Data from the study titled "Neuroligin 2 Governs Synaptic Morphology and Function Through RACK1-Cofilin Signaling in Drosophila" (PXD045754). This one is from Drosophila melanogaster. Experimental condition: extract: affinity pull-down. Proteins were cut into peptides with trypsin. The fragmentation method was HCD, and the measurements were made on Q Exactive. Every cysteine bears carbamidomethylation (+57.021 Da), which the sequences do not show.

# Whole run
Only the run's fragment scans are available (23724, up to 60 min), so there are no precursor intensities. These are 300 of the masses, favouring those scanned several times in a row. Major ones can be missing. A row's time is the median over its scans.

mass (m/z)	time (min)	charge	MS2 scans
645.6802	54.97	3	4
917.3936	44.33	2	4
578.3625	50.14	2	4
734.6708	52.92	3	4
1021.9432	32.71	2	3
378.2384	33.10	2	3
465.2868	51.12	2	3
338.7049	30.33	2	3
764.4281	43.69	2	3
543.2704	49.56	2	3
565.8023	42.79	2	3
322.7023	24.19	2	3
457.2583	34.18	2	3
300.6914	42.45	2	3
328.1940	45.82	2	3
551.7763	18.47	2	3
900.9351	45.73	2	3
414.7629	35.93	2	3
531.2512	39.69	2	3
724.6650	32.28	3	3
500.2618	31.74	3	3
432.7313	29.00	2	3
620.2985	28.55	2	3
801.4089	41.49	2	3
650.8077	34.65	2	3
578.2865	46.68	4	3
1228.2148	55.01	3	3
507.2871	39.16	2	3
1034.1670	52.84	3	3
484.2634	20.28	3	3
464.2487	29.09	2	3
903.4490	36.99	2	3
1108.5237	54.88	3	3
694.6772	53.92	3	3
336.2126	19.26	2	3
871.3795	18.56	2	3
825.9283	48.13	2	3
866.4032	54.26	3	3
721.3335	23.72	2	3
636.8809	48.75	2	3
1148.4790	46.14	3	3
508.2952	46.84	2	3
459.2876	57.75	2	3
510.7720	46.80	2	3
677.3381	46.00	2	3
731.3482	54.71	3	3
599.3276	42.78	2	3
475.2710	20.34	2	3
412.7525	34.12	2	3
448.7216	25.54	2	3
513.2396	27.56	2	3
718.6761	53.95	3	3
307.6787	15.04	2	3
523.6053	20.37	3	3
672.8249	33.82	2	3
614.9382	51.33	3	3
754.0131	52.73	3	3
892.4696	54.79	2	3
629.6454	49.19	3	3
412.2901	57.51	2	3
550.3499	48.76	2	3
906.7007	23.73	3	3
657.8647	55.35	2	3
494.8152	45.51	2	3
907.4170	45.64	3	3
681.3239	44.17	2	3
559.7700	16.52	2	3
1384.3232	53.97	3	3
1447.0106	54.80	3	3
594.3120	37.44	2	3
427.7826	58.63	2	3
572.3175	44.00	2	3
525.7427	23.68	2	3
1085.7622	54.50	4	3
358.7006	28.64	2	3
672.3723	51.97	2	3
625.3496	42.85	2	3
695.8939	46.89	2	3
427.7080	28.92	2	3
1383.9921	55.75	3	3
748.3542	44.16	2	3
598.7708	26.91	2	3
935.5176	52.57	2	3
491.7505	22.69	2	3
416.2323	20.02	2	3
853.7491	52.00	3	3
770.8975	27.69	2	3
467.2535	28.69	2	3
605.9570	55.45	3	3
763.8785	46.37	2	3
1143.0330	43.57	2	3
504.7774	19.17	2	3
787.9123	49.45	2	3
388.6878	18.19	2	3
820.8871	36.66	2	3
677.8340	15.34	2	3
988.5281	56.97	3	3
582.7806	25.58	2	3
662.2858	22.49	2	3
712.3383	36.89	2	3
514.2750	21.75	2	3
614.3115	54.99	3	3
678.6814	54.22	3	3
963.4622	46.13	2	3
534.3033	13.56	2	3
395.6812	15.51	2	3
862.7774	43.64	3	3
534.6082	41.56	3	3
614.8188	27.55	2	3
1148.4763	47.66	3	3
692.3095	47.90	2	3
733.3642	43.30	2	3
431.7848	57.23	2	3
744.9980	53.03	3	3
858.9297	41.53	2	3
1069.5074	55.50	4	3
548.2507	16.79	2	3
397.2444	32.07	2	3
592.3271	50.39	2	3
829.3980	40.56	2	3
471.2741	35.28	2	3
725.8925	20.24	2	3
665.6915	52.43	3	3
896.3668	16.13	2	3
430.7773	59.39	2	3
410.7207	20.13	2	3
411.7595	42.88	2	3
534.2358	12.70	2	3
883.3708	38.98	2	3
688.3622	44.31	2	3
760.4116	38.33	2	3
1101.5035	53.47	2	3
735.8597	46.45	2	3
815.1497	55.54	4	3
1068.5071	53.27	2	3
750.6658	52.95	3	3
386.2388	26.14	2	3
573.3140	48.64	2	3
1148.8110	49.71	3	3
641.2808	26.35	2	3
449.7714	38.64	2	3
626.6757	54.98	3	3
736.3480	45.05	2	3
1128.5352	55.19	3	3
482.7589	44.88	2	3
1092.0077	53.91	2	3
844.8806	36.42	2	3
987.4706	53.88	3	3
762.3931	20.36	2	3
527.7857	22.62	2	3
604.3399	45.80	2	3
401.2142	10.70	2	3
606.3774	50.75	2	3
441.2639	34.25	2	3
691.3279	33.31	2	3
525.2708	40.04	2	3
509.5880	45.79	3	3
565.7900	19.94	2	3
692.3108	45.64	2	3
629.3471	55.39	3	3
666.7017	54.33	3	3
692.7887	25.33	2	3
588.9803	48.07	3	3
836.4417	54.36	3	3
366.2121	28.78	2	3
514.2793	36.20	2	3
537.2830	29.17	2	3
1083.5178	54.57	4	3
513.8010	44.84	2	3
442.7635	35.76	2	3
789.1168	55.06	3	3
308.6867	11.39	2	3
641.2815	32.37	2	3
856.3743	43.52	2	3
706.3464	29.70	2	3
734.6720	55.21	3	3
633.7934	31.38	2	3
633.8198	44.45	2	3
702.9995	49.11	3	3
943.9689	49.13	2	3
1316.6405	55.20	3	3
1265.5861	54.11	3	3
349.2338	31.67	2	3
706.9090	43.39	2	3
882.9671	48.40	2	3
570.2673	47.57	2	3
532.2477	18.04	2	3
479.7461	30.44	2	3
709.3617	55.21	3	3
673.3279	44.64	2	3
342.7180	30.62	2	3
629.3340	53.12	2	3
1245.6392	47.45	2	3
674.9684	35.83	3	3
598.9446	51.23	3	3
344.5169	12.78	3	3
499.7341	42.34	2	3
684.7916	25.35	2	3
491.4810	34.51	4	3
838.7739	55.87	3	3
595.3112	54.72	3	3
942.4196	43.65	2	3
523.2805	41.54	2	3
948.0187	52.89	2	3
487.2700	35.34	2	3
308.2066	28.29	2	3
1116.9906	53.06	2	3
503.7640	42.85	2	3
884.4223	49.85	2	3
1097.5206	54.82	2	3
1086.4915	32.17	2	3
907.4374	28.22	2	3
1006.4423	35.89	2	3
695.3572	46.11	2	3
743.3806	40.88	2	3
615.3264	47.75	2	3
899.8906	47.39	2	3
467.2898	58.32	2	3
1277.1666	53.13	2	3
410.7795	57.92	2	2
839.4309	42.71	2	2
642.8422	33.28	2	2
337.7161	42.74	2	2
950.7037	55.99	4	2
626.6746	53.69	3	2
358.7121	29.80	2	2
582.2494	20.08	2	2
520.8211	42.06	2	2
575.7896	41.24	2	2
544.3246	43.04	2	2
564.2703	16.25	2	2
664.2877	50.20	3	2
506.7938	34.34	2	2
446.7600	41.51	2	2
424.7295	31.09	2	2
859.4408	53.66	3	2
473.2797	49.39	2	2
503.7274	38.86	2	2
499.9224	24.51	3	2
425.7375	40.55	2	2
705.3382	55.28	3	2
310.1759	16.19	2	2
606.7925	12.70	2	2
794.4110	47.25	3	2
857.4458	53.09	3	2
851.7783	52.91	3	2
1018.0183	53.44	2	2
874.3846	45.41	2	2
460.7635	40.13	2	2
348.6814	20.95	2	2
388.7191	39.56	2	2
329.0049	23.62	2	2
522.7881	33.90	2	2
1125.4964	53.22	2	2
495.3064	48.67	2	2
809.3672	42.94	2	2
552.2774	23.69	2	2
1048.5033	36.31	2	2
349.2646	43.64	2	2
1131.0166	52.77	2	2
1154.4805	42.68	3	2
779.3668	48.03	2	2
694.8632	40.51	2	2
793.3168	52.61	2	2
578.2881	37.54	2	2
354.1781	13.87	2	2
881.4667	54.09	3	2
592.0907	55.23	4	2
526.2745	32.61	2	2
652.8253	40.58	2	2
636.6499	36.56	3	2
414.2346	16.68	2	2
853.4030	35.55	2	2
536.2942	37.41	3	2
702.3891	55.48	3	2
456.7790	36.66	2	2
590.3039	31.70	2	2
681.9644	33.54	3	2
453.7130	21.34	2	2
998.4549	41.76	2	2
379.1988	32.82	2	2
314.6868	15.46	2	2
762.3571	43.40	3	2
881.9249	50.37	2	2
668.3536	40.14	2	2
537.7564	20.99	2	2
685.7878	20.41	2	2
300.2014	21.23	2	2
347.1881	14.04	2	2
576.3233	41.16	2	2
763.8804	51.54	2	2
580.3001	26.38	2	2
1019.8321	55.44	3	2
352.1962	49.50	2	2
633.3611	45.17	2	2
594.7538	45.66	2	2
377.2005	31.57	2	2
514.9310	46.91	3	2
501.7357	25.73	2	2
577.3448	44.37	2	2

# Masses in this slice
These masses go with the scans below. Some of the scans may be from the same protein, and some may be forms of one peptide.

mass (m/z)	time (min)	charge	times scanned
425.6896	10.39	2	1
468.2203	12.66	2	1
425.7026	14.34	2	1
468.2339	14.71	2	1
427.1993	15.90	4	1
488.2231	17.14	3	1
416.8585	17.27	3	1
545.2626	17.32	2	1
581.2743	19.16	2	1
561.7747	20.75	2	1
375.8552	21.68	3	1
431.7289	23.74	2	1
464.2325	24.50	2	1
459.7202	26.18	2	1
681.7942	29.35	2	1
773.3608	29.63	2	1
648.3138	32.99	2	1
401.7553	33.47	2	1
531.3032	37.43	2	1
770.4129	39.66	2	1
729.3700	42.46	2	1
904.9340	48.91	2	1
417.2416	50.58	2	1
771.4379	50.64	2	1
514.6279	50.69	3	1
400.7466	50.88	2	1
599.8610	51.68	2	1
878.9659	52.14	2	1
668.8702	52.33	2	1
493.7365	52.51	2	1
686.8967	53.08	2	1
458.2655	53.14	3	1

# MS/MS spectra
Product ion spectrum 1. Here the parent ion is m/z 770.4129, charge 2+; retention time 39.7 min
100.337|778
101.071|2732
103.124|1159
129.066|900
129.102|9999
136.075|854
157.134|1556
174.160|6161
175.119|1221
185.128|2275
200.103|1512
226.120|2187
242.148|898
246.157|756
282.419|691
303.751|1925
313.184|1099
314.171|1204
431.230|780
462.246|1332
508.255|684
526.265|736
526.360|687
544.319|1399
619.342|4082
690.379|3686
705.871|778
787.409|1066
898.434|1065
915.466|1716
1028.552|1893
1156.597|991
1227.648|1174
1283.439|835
Interpreted peaks: imm(Q) = 101.071 | b(2) = 185.128 | y(9) = 1028.552 | y(8) = 915.466 | a(2) = 157.134 | y(5) = 544.319 | y(1) = 175.119 | y(11) = 1227.648 | b(3) = 313.184 | y(7) = 787.409 | y(8)-NH3 = 898.434 | y(10) = 1156.597 | y(4) = 431.230 | y(2) = 246.157
Candidate: LAQAQLQQDLNAAR
P(correct): 99%
From: RE58741p (CG3532, Q32KE8)

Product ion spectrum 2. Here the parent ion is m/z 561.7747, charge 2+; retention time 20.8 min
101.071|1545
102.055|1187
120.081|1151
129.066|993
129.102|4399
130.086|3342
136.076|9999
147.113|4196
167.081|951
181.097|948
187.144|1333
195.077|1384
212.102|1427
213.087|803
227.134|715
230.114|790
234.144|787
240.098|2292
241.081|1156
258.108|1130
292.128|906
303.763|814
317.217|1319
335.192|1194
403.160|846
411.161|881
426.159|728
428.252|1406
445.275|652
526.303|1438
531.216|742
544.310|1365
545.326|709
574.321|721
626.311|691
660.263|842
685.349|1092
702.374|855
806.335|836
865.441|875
Interpreted peaks: imm(Y) = 136.076 | y(1)-H2O = 129.102 | y(1) = 147.113 | y(1)-NH3 = 130.086 | b(2)-H2O = 240.098 | a(1) = 101.071 | y(4)-NH3 = 428.252 | y(3) = 317.217 | imm(E) = 102.055 | b(2)-NH3 = 241.081 | b(2) = 258.108 | y(6)-NH3 = 685.349 | int(YQ) = 292.128 | y(7) = 865.441 | y(6) = 702.374 | b(3)-H2O = 403.160 | b(5)-H2O = 660.263 | b(6) = 806.335 | a(2) = 230.114 | b(4)-H2O = 531.216 | y(5) = 574.321 | y(4) = 445.275
Candidate: QEYQEQGLK
P(correct): 99%
From: Actin-related protein 2 (Arp2, P45888)

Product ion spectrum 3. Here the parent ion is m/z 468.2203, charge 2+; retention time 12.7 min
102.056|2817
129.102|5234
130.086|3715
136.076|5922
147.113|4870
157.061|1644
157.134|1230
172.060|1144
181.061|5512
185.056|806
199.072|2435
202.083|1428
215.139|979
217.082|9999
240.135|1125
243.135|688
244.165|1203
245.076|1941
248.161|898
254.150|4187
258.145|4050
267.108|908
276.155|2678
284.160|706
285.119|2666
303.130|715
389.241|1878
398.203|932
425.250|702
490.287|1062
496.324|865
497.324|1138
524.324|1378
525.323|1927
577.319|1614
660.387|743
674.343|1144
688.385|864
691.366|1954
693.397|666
Interpreted peaks: a(2) = 217.082 | y(1)-H2O = 129.102 | y(1) = 147.113 | y(2)-H2O = 258.145 | y(1)-NH3 = 130.086 | imm(E) = 102.056 | y(2) = 276.155 | int(NST-H2O) = 285.119 | y(6) = 691.366 | b(2) = 245.076 | y(3) = 389.241 | y(5) = 577.319 | int(NS) = 202.083 | y(4) = 490.287 | int(TL) = 215.139 | int(NST) = 303.130 | int(LE) = 243.135
Candidate: DENSTLEK
P(correct): 99%
From: Cdc42 homolog (Cdc42, P40793)

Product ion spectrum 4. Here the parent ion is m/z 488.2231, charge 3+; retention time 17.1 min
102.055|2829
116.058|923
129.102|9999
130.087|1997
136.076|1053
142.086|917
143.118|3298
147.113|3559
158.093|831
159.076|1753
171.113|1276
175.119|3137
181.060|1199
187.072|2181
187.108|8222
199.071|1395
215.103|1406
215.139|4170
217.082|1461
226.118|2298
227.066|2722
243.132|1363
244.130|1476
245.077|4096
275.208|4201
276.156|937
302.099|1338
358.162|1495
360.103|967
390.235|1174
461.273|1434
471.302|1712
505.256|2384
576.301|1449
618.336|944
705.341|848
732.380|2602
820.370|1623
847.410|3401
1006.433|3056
Interpreted peaks: y(1)-H2O = 129.102 | y(3)-NH3²⁺ = 187.108 | y(2) = 275.208 | a(2) = 215.139 | y(1) = 147.113 | y(9) = 1006.433 | imm(E) = 102.055 | y(1)-NH3 = 130.087 | y(7) = 820.370 | b(3) = 358.162 | y(5) = 576.301 | y(4) = 461.273 | b(2) = 243.132 | int(GED) = 302.099 | y(3) = 390.235 | int(DED) = 360.103 | y(6) = 705.341
Candidate: IEDVGEDEDADKK
P(correct): 99%
From: Heat shock protein 83 (Hsp83, P02828)

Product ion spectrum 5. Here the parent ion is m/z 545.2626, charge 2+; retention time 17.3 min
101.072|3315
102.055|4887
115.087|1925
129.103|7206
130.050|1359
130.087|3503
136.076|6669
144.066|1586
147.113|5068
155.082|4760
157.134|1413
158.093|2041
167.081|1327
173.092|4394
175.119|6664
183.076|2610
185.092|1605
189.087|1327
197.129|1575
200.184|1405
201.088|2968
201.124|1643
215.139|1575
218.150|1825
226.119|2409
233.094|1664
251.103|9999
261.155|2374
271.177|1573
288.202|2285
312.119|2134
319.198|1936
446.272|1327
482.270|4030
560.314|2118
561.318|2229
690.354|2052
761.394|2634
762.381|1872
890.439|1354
Interpreted peaks: y(1) = 175.119 | a(1) = 102.055 | a(2) = 173.092 | b(2) = 201.088 | b(2)-H2O = 183.076 | y(2) = 288.202 | b(3)-H2O = 312.119 | y(5) = 560.314 | y(1)-NH3 = 158.093 | y(2)-NH3 = 271.177 | y(4) = 446.272
Candidate: EAEAENASLR
P(correct): 99%
From: RE58741p (CG3532, Q32KE8)

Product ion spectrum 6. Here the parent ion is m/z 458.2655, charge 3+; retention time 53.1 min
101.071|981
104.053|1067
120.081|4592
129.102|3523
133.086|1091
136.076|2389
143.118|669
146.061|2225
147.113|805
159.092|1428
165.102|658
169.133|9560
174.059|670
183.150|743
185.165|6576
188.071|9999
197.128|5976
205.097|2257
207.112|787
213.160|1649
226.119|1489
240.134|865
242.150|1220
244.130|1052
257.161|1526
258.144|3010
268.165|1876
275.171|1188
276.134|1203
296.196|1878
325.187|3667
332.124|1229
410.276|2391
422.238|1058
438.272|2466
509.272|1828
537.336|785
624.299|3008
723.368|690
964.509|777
Interpreted peaks: a(2) = 185.165 | imm(F) = 120.081 | int(PVAG) = 325.187 | y(1)-H2O = 129.102 | y(2)-NH3 = 258.144 | y(5) = 624.299 | int(PVAGL) = 438.272 | int(VPV) = 296.196 | int(PVA) = 268.165 | y(4) = 509.272 | b(2) = 213.160 | y(2)-H2O = 257.161 | int(AGL) = 242.150 | y(2) = 275.171 | y(3) = 422.238 | imm(Q) = 101.071 | y(1) = 147.113 | b(6) = 537.336 | y(9) = 964.509 | y(6) = 723.368
Candidate: LVPVAGLVDSFQK
P(correct): 99%
From: ATP synthase subunit d, mitochondrial (ATPsynD, Q24251)

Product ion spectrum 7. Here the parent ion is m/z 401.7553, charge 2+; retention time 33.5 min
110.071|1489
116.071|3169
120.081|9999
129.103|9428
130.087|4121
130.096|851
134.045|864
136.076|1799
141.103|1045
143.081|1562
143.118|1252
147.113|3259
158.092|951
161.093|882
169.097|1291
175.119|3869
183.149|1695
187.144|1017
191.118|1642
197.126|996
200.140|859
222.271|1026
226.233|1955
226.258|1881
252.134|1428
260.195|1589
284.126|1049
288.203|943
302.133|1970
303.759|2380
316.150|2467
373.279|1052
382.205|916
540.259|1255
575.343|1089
Interpreted peaks: y(1)-H2O = 129.103 | y(1)-NH3 = 130.087 | y(1) = 147.113 | y(2) = 260.195 | y(5) = 575.343 | y(3) = 373.279
Candidate: KVSDLLK
P(correct): 80%
Other possibilities: KVSDLIK - 10%
The I/L forms fit the peaks equally well.
From: BcDNA.GH08860 (Tps1, Q9Y119)

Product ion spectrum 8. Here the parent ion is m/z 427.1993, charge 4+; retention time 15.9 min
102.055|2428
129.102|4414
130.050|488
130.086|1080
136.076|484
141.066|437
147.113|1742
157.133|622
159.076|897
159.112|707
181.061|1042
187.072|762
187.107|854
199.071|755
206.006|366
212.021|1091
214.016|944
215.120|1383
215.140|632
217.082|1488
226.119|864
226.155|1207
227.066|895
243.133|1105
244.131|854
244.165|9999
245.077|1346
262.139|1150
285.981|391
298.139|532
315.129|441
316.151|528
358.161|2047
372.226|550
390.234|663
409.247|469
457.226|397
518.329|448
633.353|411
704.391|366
Compared with scan 4, the neutral mass is about 243.12 Da heavier. The peaks in common include scan 4's b(2), b(3) and y(1). Shifted by that mass: scan 4's y(2) to 518.329 (y(4) here), y(3) to 633.353 (y(5) here), y(4) to 704.391 (y(6) here).
Interpreted peaks: y(1)-H2O = 129.102 | imm(E) = 102.055 | b(3) = 358.161 | y(1) = 147.113 | y(2) = 262.139 | b(2) = 243.133 | y(1)-NH3 = 130.086 | y(3)-NH3²⁺ = 187.107 | y(2)-H2O = 244.131 | y(3) = 390.234 | a(2) = 215.140 | y(3)-H2O = 372.226 | y(4) = 518.329 | y(5) = 633.353 | b(4) = 457.226 | y(6) = 704.391
Candidate: IEDVGEDEDADKKDK
P(correct): 99%
From: Heat shock protein 83 (Hsp83, P02828)

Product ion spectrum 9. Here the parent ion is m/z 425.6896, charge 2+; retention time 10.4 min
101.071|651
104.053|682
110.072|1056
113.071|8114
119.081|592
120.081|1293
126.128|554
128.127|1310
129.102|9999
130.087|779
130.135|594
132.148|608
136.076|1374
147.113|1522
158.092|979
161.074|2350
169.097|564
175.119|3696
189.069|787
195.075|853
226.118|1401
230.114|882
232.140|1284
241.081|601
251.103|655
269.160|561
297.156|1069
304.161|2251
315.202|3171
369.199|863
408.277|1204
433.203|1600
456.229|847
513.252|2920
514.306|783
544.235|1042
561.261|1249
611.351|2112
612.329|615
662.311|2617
Interpreted peaks: y(1) = 175.119 | y(5) = 662.311 | a(2) = 161.074 | y(2) = 304.161 | y(3) = 433.203 | y(4) = 561.261 | y(4)-NH3 = 544.235 | y(1)-NH3 = 158.092 | b(2) = 189.069 | imm(M) = 104.053 | imm(Q) = 101.071
Candidate: GMTQEER
P(correct): 99%
From: ATP-dependent RNA helicase WM6 (Hel25E, Q27268)

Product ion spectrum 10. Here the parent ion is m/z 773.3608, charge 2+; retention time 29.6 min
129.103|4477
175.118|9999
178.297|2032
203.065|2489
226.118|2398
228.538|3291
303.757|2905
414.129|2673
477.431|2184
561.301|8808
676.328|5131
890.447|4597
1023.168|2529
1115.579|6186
Interpreted peaks: y(1) = 175.118 | y(5) = 561.301 | y(10) = 1115.579 | y(6) = 676.328 | y(8) = 890.447 | b(4)-NH3 = 414.129 | b(2) = 203.065 | int(PQ) = 226.118
Candidate: SDNNPQTIDTGIDR
P(correct): 90%
From: RE58741p (CG3532, Q32KE8)

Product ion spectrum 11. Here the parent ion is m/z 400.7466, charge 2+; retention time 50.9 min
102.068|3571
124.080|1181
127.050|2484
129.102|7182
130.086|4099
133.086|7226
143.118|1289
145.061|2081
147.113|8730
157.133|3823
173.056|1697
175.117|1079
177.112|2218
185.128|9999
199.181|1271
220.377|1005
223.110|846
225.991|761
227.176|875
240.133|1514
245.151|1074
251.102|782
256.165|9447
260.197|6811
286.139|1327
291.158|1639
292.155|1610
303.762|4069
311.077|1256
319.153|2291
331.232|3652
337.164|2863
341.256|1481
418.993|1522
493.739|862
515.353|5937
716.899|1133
Interpreted peaks: int(LAA) = 256.165 | y(1) = 147.113 | y(1)-H2O = 129.102 | y(2) = 260.197 | y(5) = 515.353 | y(1)-NH3 = 130.086 | y(3) = 331.232 | a(2) = 145.061 | b(2) = 173.056 | b(3) = 286.139
Candidate: DGILAALK
P(correct): 85%
From: alanine transaminase (Alat, Q9VYD9)

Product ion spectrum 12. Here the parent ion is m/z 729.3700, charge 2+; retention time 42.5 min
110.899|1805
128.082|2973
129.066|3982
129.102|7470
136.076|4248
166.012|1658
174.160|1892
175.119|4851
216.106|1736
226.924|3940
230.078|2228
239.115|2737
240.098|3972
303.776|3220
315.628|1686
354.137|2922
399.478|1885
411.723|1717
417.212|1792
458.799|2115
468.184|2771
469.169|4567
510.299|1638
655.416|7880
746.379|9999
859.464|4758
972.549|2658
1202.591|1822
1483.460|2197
Interpreted peaks: y(6) = 746.379 | y(1) = 175.119 | y(7) = 859.464 | b(4)-NH3 = 469.169 | b(2)-NH3 = 240.098 | b(3)-NH3 = 354.137 | b(4)-H2O = 468.184 | b(2)-H2O = 239.115 | y(8) = 972.549 | int(ND) = 230.078
Candidate: QQNDLLSLENQR
P(correct): 90%
From: RE58741p (CG3532, Q32KE8)

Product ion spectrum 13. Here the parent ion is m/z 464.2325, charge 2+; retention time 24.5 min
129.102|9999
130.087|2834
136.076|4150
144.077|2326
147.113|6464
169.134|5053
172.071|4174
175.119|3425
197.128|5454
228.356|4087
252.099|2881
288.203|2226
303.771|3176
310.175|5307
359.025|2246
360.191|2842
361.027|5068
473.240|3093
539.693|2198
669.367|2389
Interpreted peaks: y(1)-H2O = 129.102 | y(1) = 147.113 | y(2) = 310.175 | b(2) = 172.071 | imm(Y) = 136.076 | y(3) = 473.240 | int(PVY) = 360.191 | y(1)-NH3 = 130.087 | y(5) = 669.367 | a(2) = 144.077
Candidate: NGSPVYYK
P(correct): 99%
From: HL08110p (Zasp66, Q9VSN2)

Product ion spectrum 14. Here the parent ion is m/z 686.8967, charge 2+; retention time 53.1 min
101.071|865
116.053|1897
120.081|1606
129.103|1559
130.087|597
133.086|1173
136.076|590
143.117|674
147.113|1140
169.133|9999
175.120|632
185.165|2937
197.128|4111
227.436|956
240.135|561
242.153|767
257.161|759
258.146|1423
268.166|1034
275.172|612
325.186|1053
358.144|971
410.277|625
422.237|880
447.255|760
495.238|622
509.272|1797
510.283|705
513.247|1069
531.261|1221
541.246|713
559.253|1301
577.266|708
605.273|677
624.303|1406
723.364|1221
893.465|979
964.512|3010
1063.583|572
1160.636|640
Same neutral mass as scan 6, in a different charge state and at about the same time. The peaks in common include scan 6's y(1), y(2), y(3), y(4), y(5), y(6) and y(9).
Interpreted peaks: y(9) = 964.512 | a(2) = 185.165 | y(4) = 509.272 | imm(F) = 120.081 | y(1)-H2O = 129.103 | y(2)-NH3 = 258.146 | y(5) = 624.303 | y(6) = 723.364 | y(1) = 147.113 | int(PVAG) = 325.186 | int(PVA) = 268.166 | y(8) = 893.465 | y(3) = 422.237 | imm(Q) = 101.071 | y(2)-H2O = 257.161 | y(11) = 1160.636 | y(2) = 275.172 | y(1)-NH3 = 130.087 | y(10) = 1063.583
Candidate: LVPVAGLVDSFQK
P(correct): 99%
From: ATP synthase subunit d, mitochondrial (ATPsynD, Q24251)

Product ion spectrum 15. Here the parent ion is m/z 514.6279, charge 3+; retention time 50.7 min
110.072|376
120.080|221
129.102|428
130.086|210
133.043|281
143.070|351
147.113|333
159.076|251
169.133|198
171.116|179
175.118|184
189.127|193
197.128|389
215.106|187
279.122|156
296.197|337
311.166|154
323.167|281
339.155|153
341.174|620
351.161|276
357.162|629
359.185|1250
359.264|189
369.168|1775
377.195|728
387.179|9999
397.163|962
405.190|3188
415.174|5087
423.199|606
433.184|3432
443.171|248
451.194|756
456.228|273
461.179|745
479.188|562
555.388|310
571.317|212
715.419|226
Interpreted peaks: y(1)-H2O = 129.102 | y(1) = 147.113 | y(5) = 555.388 | imm(C(cam)) = 133.043 | b(2) = 159.076 | y(6) = 715.419 | y(1)-NH3 = 130.086 | y(3) = 359.264
Candidate: ASAGGLVTAVCPVVIK
P(correct): 90%
From: BcDNA.GH08860 (Tps1, Q9Y119)

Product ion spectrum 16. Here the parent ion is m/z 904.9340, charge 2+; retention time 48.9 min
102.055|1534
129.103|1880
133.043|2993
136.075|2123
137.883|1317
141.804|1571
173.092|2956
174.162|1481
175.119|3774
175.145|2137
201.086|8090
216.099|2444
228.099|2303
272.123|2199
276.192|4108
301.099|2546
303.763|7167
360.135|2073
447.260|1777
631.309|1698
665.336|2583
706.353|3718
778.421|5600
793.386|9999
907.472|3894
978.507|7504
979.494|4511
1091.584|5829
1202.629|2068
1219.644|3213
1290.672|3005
Interpreted peaks: b(2) = 201.086 | y(8) = 978.507 | y(9) = 1091.584 | y(6) = 778.421 | y(7) = 907.472 | y(1) = 175.119 | y(10) = 1219.644 | y(11) = 1290.672 | imm(C(cam)) = 133.043 | a(2) = 173.092 | y(5) = 665.336 | b(3) = 272.123 | imm(Y) = 136.075 | int(CAQ) = 360.135 | y(10)-NH3 = 1202.629 | imm(E) = 102.055
Candidate: AEASCAQLAELNNYVR
P(correct): 99%
From: E1 ubiquitin-activating enzyme (Uba1, Q8T0L3)

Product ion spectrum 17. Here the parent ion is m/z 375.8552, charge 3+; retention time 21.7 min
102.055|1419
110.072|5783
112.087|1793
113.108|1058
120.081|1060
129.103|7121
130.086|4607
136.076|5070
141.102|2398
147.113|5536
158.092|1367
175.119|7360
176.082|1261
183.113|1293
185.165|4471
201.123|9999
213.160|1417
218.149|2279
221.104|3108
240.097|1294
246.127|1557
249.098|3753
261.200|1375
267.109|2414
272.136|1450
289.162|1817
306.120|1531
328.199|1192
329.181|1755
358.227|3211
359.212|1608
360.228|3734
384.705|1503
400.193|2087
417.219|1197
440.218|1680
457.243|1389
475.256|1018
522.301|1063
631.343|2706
Interpreted peaks: a(2) = 201.123 | y(1)-H2O = 129.103 | imm(H) = 110.072 | y(1) = 147.113 | y(1)-NH3 = 130.086 | y(6) = 631.343 | y(2) = 218.149 | y(3)-NH3 = 329.181 | y(8)-H2O²⁺ = 440.218 | y(7)²⁺ = 384.705 | imm(E) = 102.055 | y(4)-H2O = 457.243 | y(3)-H2O = 328.199 | y(4) = 475.256
Candidate: DLEHGVEQAK
P(correct): 99%
From: RE58741p (CG3532, Q32KE8)

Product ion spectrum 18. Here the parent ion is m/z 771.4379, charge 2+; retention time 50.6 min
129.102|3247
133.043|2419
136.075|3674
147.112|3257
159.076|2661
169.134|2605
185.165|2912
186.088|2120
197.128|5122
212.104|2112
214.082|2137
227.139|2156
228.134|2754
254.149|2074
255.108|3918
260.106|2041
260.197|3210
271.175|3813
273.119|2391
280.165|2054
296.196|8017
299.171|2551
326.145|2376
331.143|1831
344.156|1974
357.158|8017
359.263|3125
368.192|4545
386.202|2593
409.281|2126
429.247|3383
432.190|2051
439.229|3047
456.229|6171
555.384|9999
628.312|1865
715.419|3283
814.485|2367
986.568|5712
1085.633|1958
Same neutral mass as scan 15, at another charge and at about the same time. Shared peaks include scan 15's b(2), y(1), y(3), y(5) and y(6).
Interpreted peaks: y(5) = 555.384 | int(PVV) = 296.196 | int(VCP) = 357.158 | int(VCPV) = 456.229 | y(9) = 986.568 | y(6) = 715.419 | y(1) = 147.112 | y(1)-H2O = 129.102 | y(2) = 260.197 | y(3) = 359.263 | b(6)-H2O = 439.229 | int(GGL) = 228.134 | b(2) = 159.076 | int(AGGL) = 299.171 | imm(C(cam)) = 133.043 | int(SAGG) = 273.119 | b(5)-H2O = 326.145 | y(7) = 814.485 | int(PVVI) = 409.281 | int(AGG) = 186.088 | b(3)-H2O = 212.104 | int(TAVC) = 432.190 | b(5) = 344.156 | y(10) = 1085.633 | int(AVC) = 331.143
Candidate: ASAGGLVTAVCPVVIK
P(correct): 99%
From: BcDNA.GH08860 (Tps1, Q9Y119)

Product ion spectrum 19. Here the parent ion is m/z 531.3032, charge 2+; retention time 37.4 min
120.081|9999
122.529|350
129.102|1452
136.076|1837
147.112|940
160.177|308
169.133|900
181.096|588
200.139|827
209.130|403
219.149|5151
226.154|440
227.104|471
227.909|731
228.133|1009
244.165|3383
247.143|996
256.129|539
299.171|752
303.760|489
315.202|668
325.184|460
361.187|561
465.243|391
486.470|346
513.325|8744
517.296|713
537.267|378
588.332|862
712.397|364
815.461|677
Interpreted peaks: imm(F) = 120.081 | a(2) = 219.149 | y(2) = 244.165 | y(1)-H2O = 129.102 | int(NL) = 228.133 | b(2) = 247.143 | y(1) = 147.112 | y(6) = 588.332 | int(NL-CO) = 200.139 | int(NLA) = 299.171 | y(5) = 517.296 | y(8) = 815.461 | y(3) = 315.202 | b(3) = 361.187 | y(2)-H2O = 226.154
Candidate: FVNLATTAPK
P(correct): 99%
From: BcDNA.GH08860 (Tps1, Q9Y119)

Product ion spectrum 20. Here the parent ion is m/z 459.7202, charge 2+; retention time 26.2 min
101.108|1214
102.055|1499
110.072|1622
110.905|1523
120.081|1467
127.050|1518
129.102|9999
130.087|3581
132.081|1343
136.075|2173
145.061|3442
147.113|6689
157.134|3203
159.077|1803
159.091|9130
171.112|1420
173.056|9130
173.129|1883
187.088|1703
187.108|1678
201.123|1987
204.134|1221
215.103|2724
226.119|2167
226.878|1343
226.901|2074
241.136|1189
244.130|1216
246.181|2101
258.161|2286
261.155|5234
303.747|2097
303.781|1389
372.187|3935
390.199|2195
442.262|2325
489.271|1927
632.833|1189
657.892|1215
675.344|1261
Interpreted peaks: y(1)-H2O = 129.102 | imm(W) = 159.091 | b(2) = 173.056 | y(1) = 147.113 | y(2) = 261.155 | y(3)-H2O = 372.187 | y(1)-NH3 = 130.087 | a(2) = 145.061 | y(3) = 390.199 | y(4) = 489.271 | imm(E) = 102.055 | y(5) = 675.344 | y(2)-NH3 = 244.130 | imm(K) = 101.108
Candidate: DGAWVENK
P(correct): 99%
From: BcDNA.GH08860 (Tps1, Q9Y119)

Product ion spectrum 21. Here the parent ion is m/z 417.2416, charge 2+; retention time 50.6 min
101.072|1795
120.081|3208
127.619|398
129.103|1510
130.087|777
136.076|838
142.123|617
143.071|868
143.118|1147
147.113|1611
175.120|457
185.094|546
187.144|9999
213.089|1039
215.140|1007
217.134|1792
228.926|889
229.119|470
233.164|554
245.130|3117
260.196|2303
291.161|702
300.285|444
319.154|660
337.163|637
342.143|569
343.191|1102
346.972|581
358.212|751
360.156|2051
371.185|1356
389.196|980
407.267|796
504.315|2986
Interpreted peaks: a(2) = 187.144 | imm(F) = 120.081 | int(PF) = 245.130 | y(4) = 504.315 | y(2) = 260.196 | int(DPF) = 360.156 | int(PF-CO) = 217.134 | y(1) = 147.113 | y(1)-H2O = 129.103 | int(DP) = 213.089 | b(2) = 215.140 | y(3) = 407.267 | y(1)-NH3 = 130.087 | int(PFL) = 358.212 | int(DP-CO) = 185.094 | int(LD) = 229.119
Candidate: TLDPFLK
P(correct): 98%
From: RE65032p (Q6AWP5)

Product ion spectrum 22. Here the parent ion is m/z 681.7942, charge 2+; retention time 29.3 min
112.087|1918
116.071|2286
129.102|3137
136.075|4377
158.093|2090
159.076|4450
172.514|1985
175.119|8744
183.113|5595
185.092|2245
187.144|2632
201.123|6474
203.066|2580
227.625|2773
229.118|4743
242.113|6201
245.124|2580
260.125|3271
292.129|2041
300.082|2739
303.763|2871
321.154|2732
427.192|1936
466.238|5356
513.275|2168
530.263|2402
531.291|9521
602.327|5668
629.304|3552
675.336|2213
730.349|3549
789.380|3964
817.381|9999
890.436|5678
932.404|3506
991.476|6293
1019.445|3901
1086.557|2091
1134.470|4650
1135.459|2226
Interpreted peaks: y(7) = 817.381 | y(1) = 175.119 | a(2) = 201.123 | y(4) = 466.238 | b(2) = 229.118 | y(10) = 1134.470 | imm(Y) = 136.075 | y(9) = 1019.445 | y(5) = 629.304 | y(6) = 730.349 | y(8) = 932.404 | y(2)-NH3 = 321.154 | int(DS) = 203.066 | y(1)-NH3 = 158.093 | int(YGA) = 292.129 | imm(R-NH3) = 112.087
Candidate: LDDSDSTYGAYR
P(correct): 99%
From: Probable 6-phosphogluconolactonase (Pgls, Q9VZ64)

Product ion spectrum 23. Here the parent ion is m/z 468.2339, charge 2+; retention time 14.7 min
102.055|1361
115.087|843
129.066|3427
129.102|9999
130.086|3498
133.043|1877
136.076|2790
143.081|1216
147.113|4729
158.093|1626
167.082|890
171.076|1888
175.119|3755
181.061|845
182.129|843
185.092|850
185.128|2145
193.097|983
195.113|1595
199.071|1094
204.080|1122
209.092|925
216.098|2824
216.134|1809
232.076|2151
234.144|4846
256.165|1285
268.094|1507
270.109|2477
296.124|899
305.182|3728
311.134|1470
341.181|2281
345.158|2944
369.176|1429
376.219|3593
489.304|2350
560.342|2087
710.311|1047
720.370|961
Interpreted peaks: y(1)-H2O = 129.102 | y(2) = 234.144 | y(1) = 147.113 | y(3) = 305.182 | y(4) = 376.219 | y(1)-NH3 = 130.086 | int(CAL) = 345.158 | b(2) = 216.098 | y(5) = 489.304 | y(6) = 560.342 | imm(C(cam)) = 133.043 | y(2)-H2O = 216.134 | int(ALA) = 256.165 | b(2)-NH3 = 199.071 | y(7) = 720.370
Candidate: TNCALAASK
P(correct): 99%
From: RE65032p (Q6AWP5)

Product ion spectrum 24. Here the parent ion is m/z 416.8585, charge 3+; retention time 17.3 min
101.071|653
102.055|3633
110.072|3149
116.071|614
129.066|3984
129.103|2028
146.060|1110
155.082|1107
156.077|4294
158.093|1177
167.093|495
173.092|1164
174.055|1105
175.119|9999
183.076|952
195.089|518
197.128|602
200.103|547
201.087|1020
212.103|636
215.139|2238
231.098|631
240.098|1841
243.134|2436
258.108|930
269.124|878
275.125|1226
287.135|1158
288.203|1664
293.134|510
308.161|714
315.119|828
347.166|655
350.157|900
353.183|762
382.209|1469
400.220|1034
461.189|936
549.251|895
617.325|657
Interpreted peaks: y(1) = 156.077 | a(1) = 102.055 | imm(H) = 110.072 | b(2)-H2O = 240.098 | y(5)²⁺ = 275.125 | y(4)-NH3 = 461.189 | b(2) = 258.108 | y(3) = 350.157 | y(5) = 549.251 | b(3)-H2O = 353.183 | imm(Q) = 101.071 | y(4)-NH3²⁺ = 231.098 | y(2) = 293.134
Candidate: EQLEAEAQGHH
P(correct): 99%
From: ATP synthase subunit d, mitochondrial (ATPsynD, Q24251)

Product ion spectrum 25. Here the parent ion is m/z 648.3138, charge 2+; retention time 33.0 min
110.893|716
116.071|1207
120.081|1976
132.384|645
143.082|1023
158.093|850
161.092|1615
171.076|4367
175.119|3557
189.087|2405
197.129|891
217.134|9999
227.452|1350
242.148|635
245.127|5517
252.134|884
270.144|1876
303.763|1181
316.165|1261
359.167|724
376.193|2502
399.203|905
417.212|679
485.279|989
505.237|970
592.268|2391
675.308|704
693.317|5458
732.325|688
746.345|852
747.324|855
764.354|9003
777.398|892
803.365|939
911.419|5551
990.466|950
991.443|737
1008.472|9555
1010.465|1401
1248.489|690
Interpreted peaks: int(PF-CO) = 217.134 | y(9) = 1008.472 | y(7) = 764.354 | y(8) = 911.419 | int(PF) = 245.127 | y(6) = 693.317 | b(2)-H2O = 171.076 | y(1) = 175.119 | y(3) = 376.193 | b(2) = 189.087 | y(5) = 592.268 | imm(F) = 120.081 | b(3)-H2O = 270.144 | a(2) = 161.092 | int(PFA) = 316.165 | y(4) = 505.237 | y(9)-H2O = 990.466 | int(VP) = 197.129 | y(7)-NH3 = 747.324 | y(7)-H2O = 746.345 | y(1)-NH3 = 158.093 | y(9)-NH3 = 991.443 | y(3)-NH3 = 359.167 | y(6)-H2O = 675.308 | int(PFAT) = 417.212
Candidate: STVPFATSESNR
P(correct): 99%
From: HL08110p (Zasp66, Q9VSN2)

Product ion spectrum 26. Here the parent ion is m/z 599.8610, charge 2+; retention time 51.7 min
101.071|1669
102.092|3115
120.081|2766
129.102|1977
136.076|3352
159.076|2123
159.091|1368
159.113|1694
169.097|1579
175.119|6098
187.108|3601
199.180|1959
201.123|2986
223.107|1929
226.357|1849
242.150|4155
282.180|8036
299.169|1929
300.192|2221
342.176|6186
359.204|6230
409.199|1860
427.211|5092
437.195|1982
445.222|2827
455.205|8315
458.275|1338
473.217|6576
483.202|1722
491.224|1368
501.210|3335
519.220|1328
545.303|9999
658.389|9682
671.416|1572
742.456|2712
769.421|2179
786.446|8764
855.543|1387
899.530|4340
Interpreted peaks: y(5) = 545.303 | y(6) = 658.389 | y(7) = 786.446 | b(3)-H2O = 282.180 | y(3) = 359.204 | y(3)-NH3 = 342.176 | y(1) = 175.119 | y(8) = 899.530 | int(LQ) = 242.150 | b(2) = 187.108 | int(SL) = 201.123 | b(3) = 300.192 | y(7)-NH3 = 769.421 | a(2) = 159.113 | imm(Q) = 101.071 | b(2)-H2O = 169.097 | y(4) = 458.275
Candidate: VSLLQISVPSR
P(correct): 99%
From: BcDNA.GH08860 (Tps1, Q9Y119)

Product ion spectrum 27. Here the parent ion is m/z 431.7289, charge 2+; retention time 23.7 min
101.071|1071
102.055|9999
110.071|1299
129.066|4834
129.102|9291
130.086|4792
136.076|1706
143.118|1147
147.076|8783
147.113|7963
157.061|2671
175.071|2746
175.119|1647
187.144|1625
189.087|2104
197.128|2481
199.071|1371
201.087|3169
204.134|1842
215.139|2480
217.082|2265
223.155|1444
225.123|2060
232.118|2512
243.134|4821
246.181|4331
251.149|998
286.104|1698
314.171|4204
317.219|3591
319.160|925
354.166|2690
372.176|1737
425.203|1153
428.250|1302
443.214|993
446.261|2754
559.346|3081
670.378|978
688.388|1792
Interpreted peaks: imm(E) = 102.055 | y(1)-H2O = 129.102 | a(2) = 147.076 | y(1) = 147.113 | y(1)-NH3 = 130.086 | y(2) = 246.181 | int(LEA) = 314.171 | y(3) = 317.219 | y(5) = 559.346 | y(4) = 446.261 | b(2) = 175.071 | int(ELE-H2O) = 354.166 | b(2)-H2O = 157.061 | y(6) = 688.388 | int(ELE) = 372.176 | b(3)-H2O = 286.104 | y(4)-H2O = 428.250 | int(ELEA) = 443.214 | y(6)-H2O = 670.378
Candidate: SSELEAVK
P(correct): 99%
From: RE58741p (CG3532, Q32KE8)

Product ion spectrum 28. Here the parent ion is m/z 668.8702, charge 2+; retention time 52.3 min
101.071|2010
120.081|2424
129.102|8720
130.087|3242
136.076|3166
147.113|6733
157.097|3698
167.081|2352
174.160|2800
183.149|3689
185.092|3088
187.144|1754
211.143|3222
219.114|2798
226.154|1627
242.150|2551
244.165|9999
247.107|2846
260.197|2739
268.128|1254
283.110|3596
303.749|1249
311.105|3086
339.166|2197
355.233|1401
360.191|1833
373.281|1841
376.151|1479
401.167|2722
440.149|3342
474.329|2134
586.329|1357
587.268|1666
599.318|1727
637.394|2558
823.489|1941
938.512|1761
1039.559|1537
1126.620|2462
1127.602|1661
Interpreted peaks: y(1)-H2O = 129.102 | y(1) = 147.113 | a(2) = 183.149 | y(1)-NH3 = 130.087 | b(2) = 211.143 | imm(Y) = 136.076 | y(2) = 260.197 | int(PSTD) = 401.167 | y(5) = 637.394 | y(10) = 1126.620 | y(4) = 474.329 | y(7) = 823.489 | y(3) = 373.281 | y(8) = 938.512 | int(PSTDSV) = 587.268 | y(9) = 1039.559
Candidate: LPSTDSVYTLLK
P(correct): 99%
From: BcDNA.GH08860 (Tps1, Q9Y119)

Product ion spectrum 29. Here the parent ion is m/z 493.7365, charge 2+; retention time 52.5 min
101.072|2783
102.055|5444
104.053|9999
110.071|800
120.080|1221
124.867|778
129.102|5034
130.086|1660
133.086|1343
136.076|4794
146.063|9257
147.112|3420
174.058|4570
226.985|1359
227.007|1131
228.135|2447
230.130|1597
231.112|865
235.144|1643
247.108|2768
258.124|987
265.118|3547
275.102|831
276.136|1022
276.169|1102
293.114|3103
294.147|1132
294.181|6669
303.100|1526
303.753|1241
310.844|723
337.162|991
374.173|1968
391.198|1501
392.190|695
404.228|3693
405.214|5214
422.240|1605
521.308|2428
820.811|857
Interpreted peaks: imm(M) = 104.053 | a(1) = 146.063 | y(2) = 294.181 | imm(E) = 102.055 | y(3)-NH3 = 405.214 | y(1)-H2O = 129.102 | imm(Y) = 136.076 | b(1) = 174.058 | y(3)-H2O = 404.228 | int(EY-CO) = 265.118 | y(1) = 147.112 | int(EY) = 293.114 | imm(Q) = 101.072 | int(VQ) = 228.135 | y(4) = 521.308 | y(1)-NH3 = 130.086 | y(3) = 422.240 | b(2) = 303.100 | int(YVQ) = 391.198 | imm(F) = 120.080 | y(2)-H2O = 276.169 | int(QF) = 276.136 | int(EY-H2O) = 275.102
Candidate: (+42.01)-MEYVQFK
P(correct): 99%
From: HL08110p (Zasp66, Q9VSN2)

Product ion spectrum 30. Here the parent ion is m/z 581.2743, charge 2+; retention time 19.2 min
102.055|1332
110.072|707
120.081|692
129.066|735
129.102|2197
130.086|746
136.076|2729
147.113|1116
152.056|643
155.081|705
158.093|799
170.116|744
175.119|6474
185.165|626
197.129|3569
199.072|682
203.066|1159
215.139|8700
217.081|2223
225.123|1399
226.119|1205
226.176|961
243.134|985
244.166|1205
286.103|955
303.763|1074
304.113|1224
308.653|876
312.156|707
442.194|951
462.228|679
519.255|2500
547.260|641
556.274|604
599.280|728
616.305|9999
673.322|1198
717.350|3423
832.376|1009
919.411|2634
Interpreted peaks: y(6) = 616.305 | a(2) = 215.139 | y(1) = 175.119 | y(7) = 717.350 | y(9) = 919.411 | y(5) = 519.255 | int(DT) = 217.081 | b(2)-H2O = 225.123 | a(1) = 102.055 | int(SDT) = 304.113 | int(PGA) = 226.119 | int(SD) = 203.066 | y(8) = 832.376 | b(2) = 243.134 | int(SDT-H2O) = 286.103 | int(PGATD) = 442.194 | y(6)²⁺ = 308.653 | y(1)-NH3 = 158.093 | int(GA) = 129.066 | y(6)-NH3 = 599.280 | b(3)-H2O = 312.156 | int(PG) = 155.081 | int(DT-H2O) = 199.072 | y(4) = 462.228
Candidate: ELSDTPGATDR
P(correct): 99%
From: Ectopic P granules protein 5 homolog (Epg5, Q9VE34)

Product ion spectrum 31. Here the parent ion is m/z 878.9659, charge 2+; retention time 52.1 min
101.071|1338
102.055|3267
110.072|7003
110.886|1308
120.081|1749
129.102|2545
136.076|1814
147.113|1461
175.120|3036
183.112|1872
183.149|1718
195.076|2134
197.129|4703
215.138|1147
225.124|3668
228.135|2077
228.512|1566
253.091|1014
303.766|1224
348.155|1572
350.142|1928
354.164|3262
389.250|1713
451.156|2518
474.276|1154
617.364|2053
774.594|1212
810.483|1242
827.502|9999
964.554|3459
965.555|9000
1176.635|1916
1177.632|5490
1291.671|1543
Interpreted peaks: y(7) = 827.502 | imm(H) = 110.072 | a(2) = 197.129 | b(2) = 225.124 | y(8) = 964.554 | imm(E) = 102.055 | b(3) = 354.164 | y(1) = 175.120 | int(IN) = 228.135 | y(5) = 617.364 | y(10) = 1176.635 | y(3) = 389.250 | imm(Q) = 101.071 | y(7)-NH3 = 810.483 | y(8)-NH3²⁺ = 474.276 | int(TL) = 215.138 | int(DH) = 253.091
Candidate: (-17.03)-QLEINPDHPIVETLR
P(correct): 99%
From: Heat shock protein 83 (Hsp83, P02828)

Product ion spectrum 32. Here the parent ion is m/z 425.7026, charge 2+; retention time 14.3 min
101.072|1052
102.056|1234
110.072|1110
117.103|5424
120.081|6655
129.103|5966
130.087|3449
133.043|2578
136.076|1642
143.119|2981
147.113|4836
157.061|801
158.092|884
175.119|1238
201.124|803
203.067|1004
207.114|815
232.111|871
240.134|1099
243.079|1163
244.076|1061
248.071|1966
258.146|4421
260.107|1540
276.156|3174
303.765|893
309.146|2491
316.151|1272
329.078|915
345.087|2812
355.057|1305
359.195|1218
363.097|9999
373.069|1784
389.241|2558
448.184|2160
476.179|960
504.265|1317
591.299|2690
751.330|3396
Interpreted peaks: int(CSD) = 363.097 | y(1)-H2O = 129.103 | y(1) = 147.113 | y(2)-H2O = 258.146 | y(1)-NH3 = 130.087 | y(6) = 751.330 | y(2) = 276.156 | int(CSD-H2O) = 345.087 | y(5) = 591.299 | imm(C(cam)) = 133.043 | y(3) = 389.241 | b(2) = 260.107 | y(4) = 504.265 | int(SDI) = 316.151 | imm(E) = 102.056 | int(CSDI) = 476.179 | a(2) = 232.111
Candidate: VCSDIEK
P(correct): 99%
From: DEAD-box helicase Dbp80 (Dbp80, O61305)

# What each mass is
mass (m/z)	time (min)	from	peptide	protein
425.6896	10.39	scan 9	GMTQEER	Hel25E
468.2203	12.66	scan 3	DENSTLEK	Cdc42
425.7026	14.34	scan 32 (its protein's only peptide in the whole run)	VCSDIEK	Dbp80 (rests on one peptide)
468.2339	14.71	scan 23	TNCALAASK	RE65032p (Q6AWP5)
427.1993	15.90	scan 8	IEDVGEDEDADKKDK	Hsp83
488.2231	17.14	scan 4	IEDVGEDEDADKK	Hsp83
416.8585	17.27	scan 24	EQLEAEAQGHH	ATPsynD
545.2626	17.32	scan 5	EAEAENASLR	RE58741p (Q32KE8)
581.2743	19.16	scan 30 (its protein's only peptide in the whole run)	ELSDTPGATDR	Epg5 (rests on one peptide)
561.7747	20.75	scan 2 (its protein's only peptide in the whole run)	QEYQEQGLK	Arp2 (rests on one peptide)
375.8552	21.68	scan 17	DLEHGVEQAK	RE58741p (Q32KE8)
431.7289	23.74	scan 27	SSELEAVK	RE58741p (Q32KE8)
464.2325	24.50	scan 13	NGSPVYYK	Zasp66
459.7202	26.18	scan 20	DGAWVENK	Tps1
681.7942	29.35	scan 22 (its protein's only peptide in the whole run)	LDDSDSTYGAYR	Pgls (rests on one peptide)
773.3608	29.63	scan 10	SDNNPQTIDTGIDR	RE58741p (Q32KE8)
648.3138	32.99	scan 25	STVPFATSESNR	Zasp66
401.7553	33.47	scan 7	KVSDLLK (I or L uncertain)	Tps1
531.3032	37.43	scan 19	FVNLATTAPK	Tps1
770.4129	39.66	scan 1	LAQAQLQQDLNAAR	RE58741p (Q32KE8)
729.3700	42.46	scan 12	QQNDLLSLENQR	RE58741p (Q32KE8)
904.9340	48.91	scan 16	AEASCAQLAELNNYVR	Uba1
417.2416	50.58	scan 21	TLDPFLK	RE65032p (Q6AWP5)
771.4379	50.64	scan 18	ASAGGLVTAVCPVVIK	Tps1
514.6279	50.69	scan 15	ASAGGLVTAVCPVVIK	Tps1
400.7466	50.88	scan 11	DGILAALK	Alat
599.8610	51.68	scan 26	VSLLQISVPSR	Tps1
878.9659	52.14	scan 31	(-17.03)-QLEINPDHPIVETLR	Hsp83
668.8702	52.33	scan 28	LPSTDSVYTLLK	Tps1
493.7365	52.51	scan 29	(+42.01)-MEYVQFK	Zasp66
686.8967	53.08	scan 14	LVPVAGLVDSFQK	ATPsynD
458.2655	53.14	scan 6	LVPVAGLVDSFQK	ATPsynD

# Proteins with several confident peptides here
- Scans 1, 5, 10, 12, 17 and 27: 6 peptides of RE58741p (CG3532, Q32KE8). These scans cover residues 162-171, 272-285, 560-573, 613-620, 681-690 and 836-847 of its 1135 residues.
- Scans 4, 8 and 31: 3 peptides of Heat shock protein 83 (Hsp83, P02828). These scans cover residues 243-257 and 618-632 of its 717 residues.
- Scans 6, 14 and 24: 2 peptides of ATP synthase subunit d, mitochondrial (ATPsynD, Q24251). These scans cover residues 60-72 and 168-178 of its 178 residues.
- Scans 7, 15, 18, 19, 20, 26 and 28: 6 peptides of BcDNA.GH08860 (Tps1, Q9Y119). These scans cover residues 44-59, 284-293, 336-346, 621-627, 636-643 and 755-766 of its 809 residues.
- Scans 13, 25 and 29: 3 peptides of HL08110p (Zasp66, Q9VSN2). These scans cover residues 1-15 and 118-129 of its 239 residues.
- Scans 21 and 23: 2 peptides of RE65032p (Q6AWP5). These scans cover residues 310-316 and 697-705 of its 841 residues.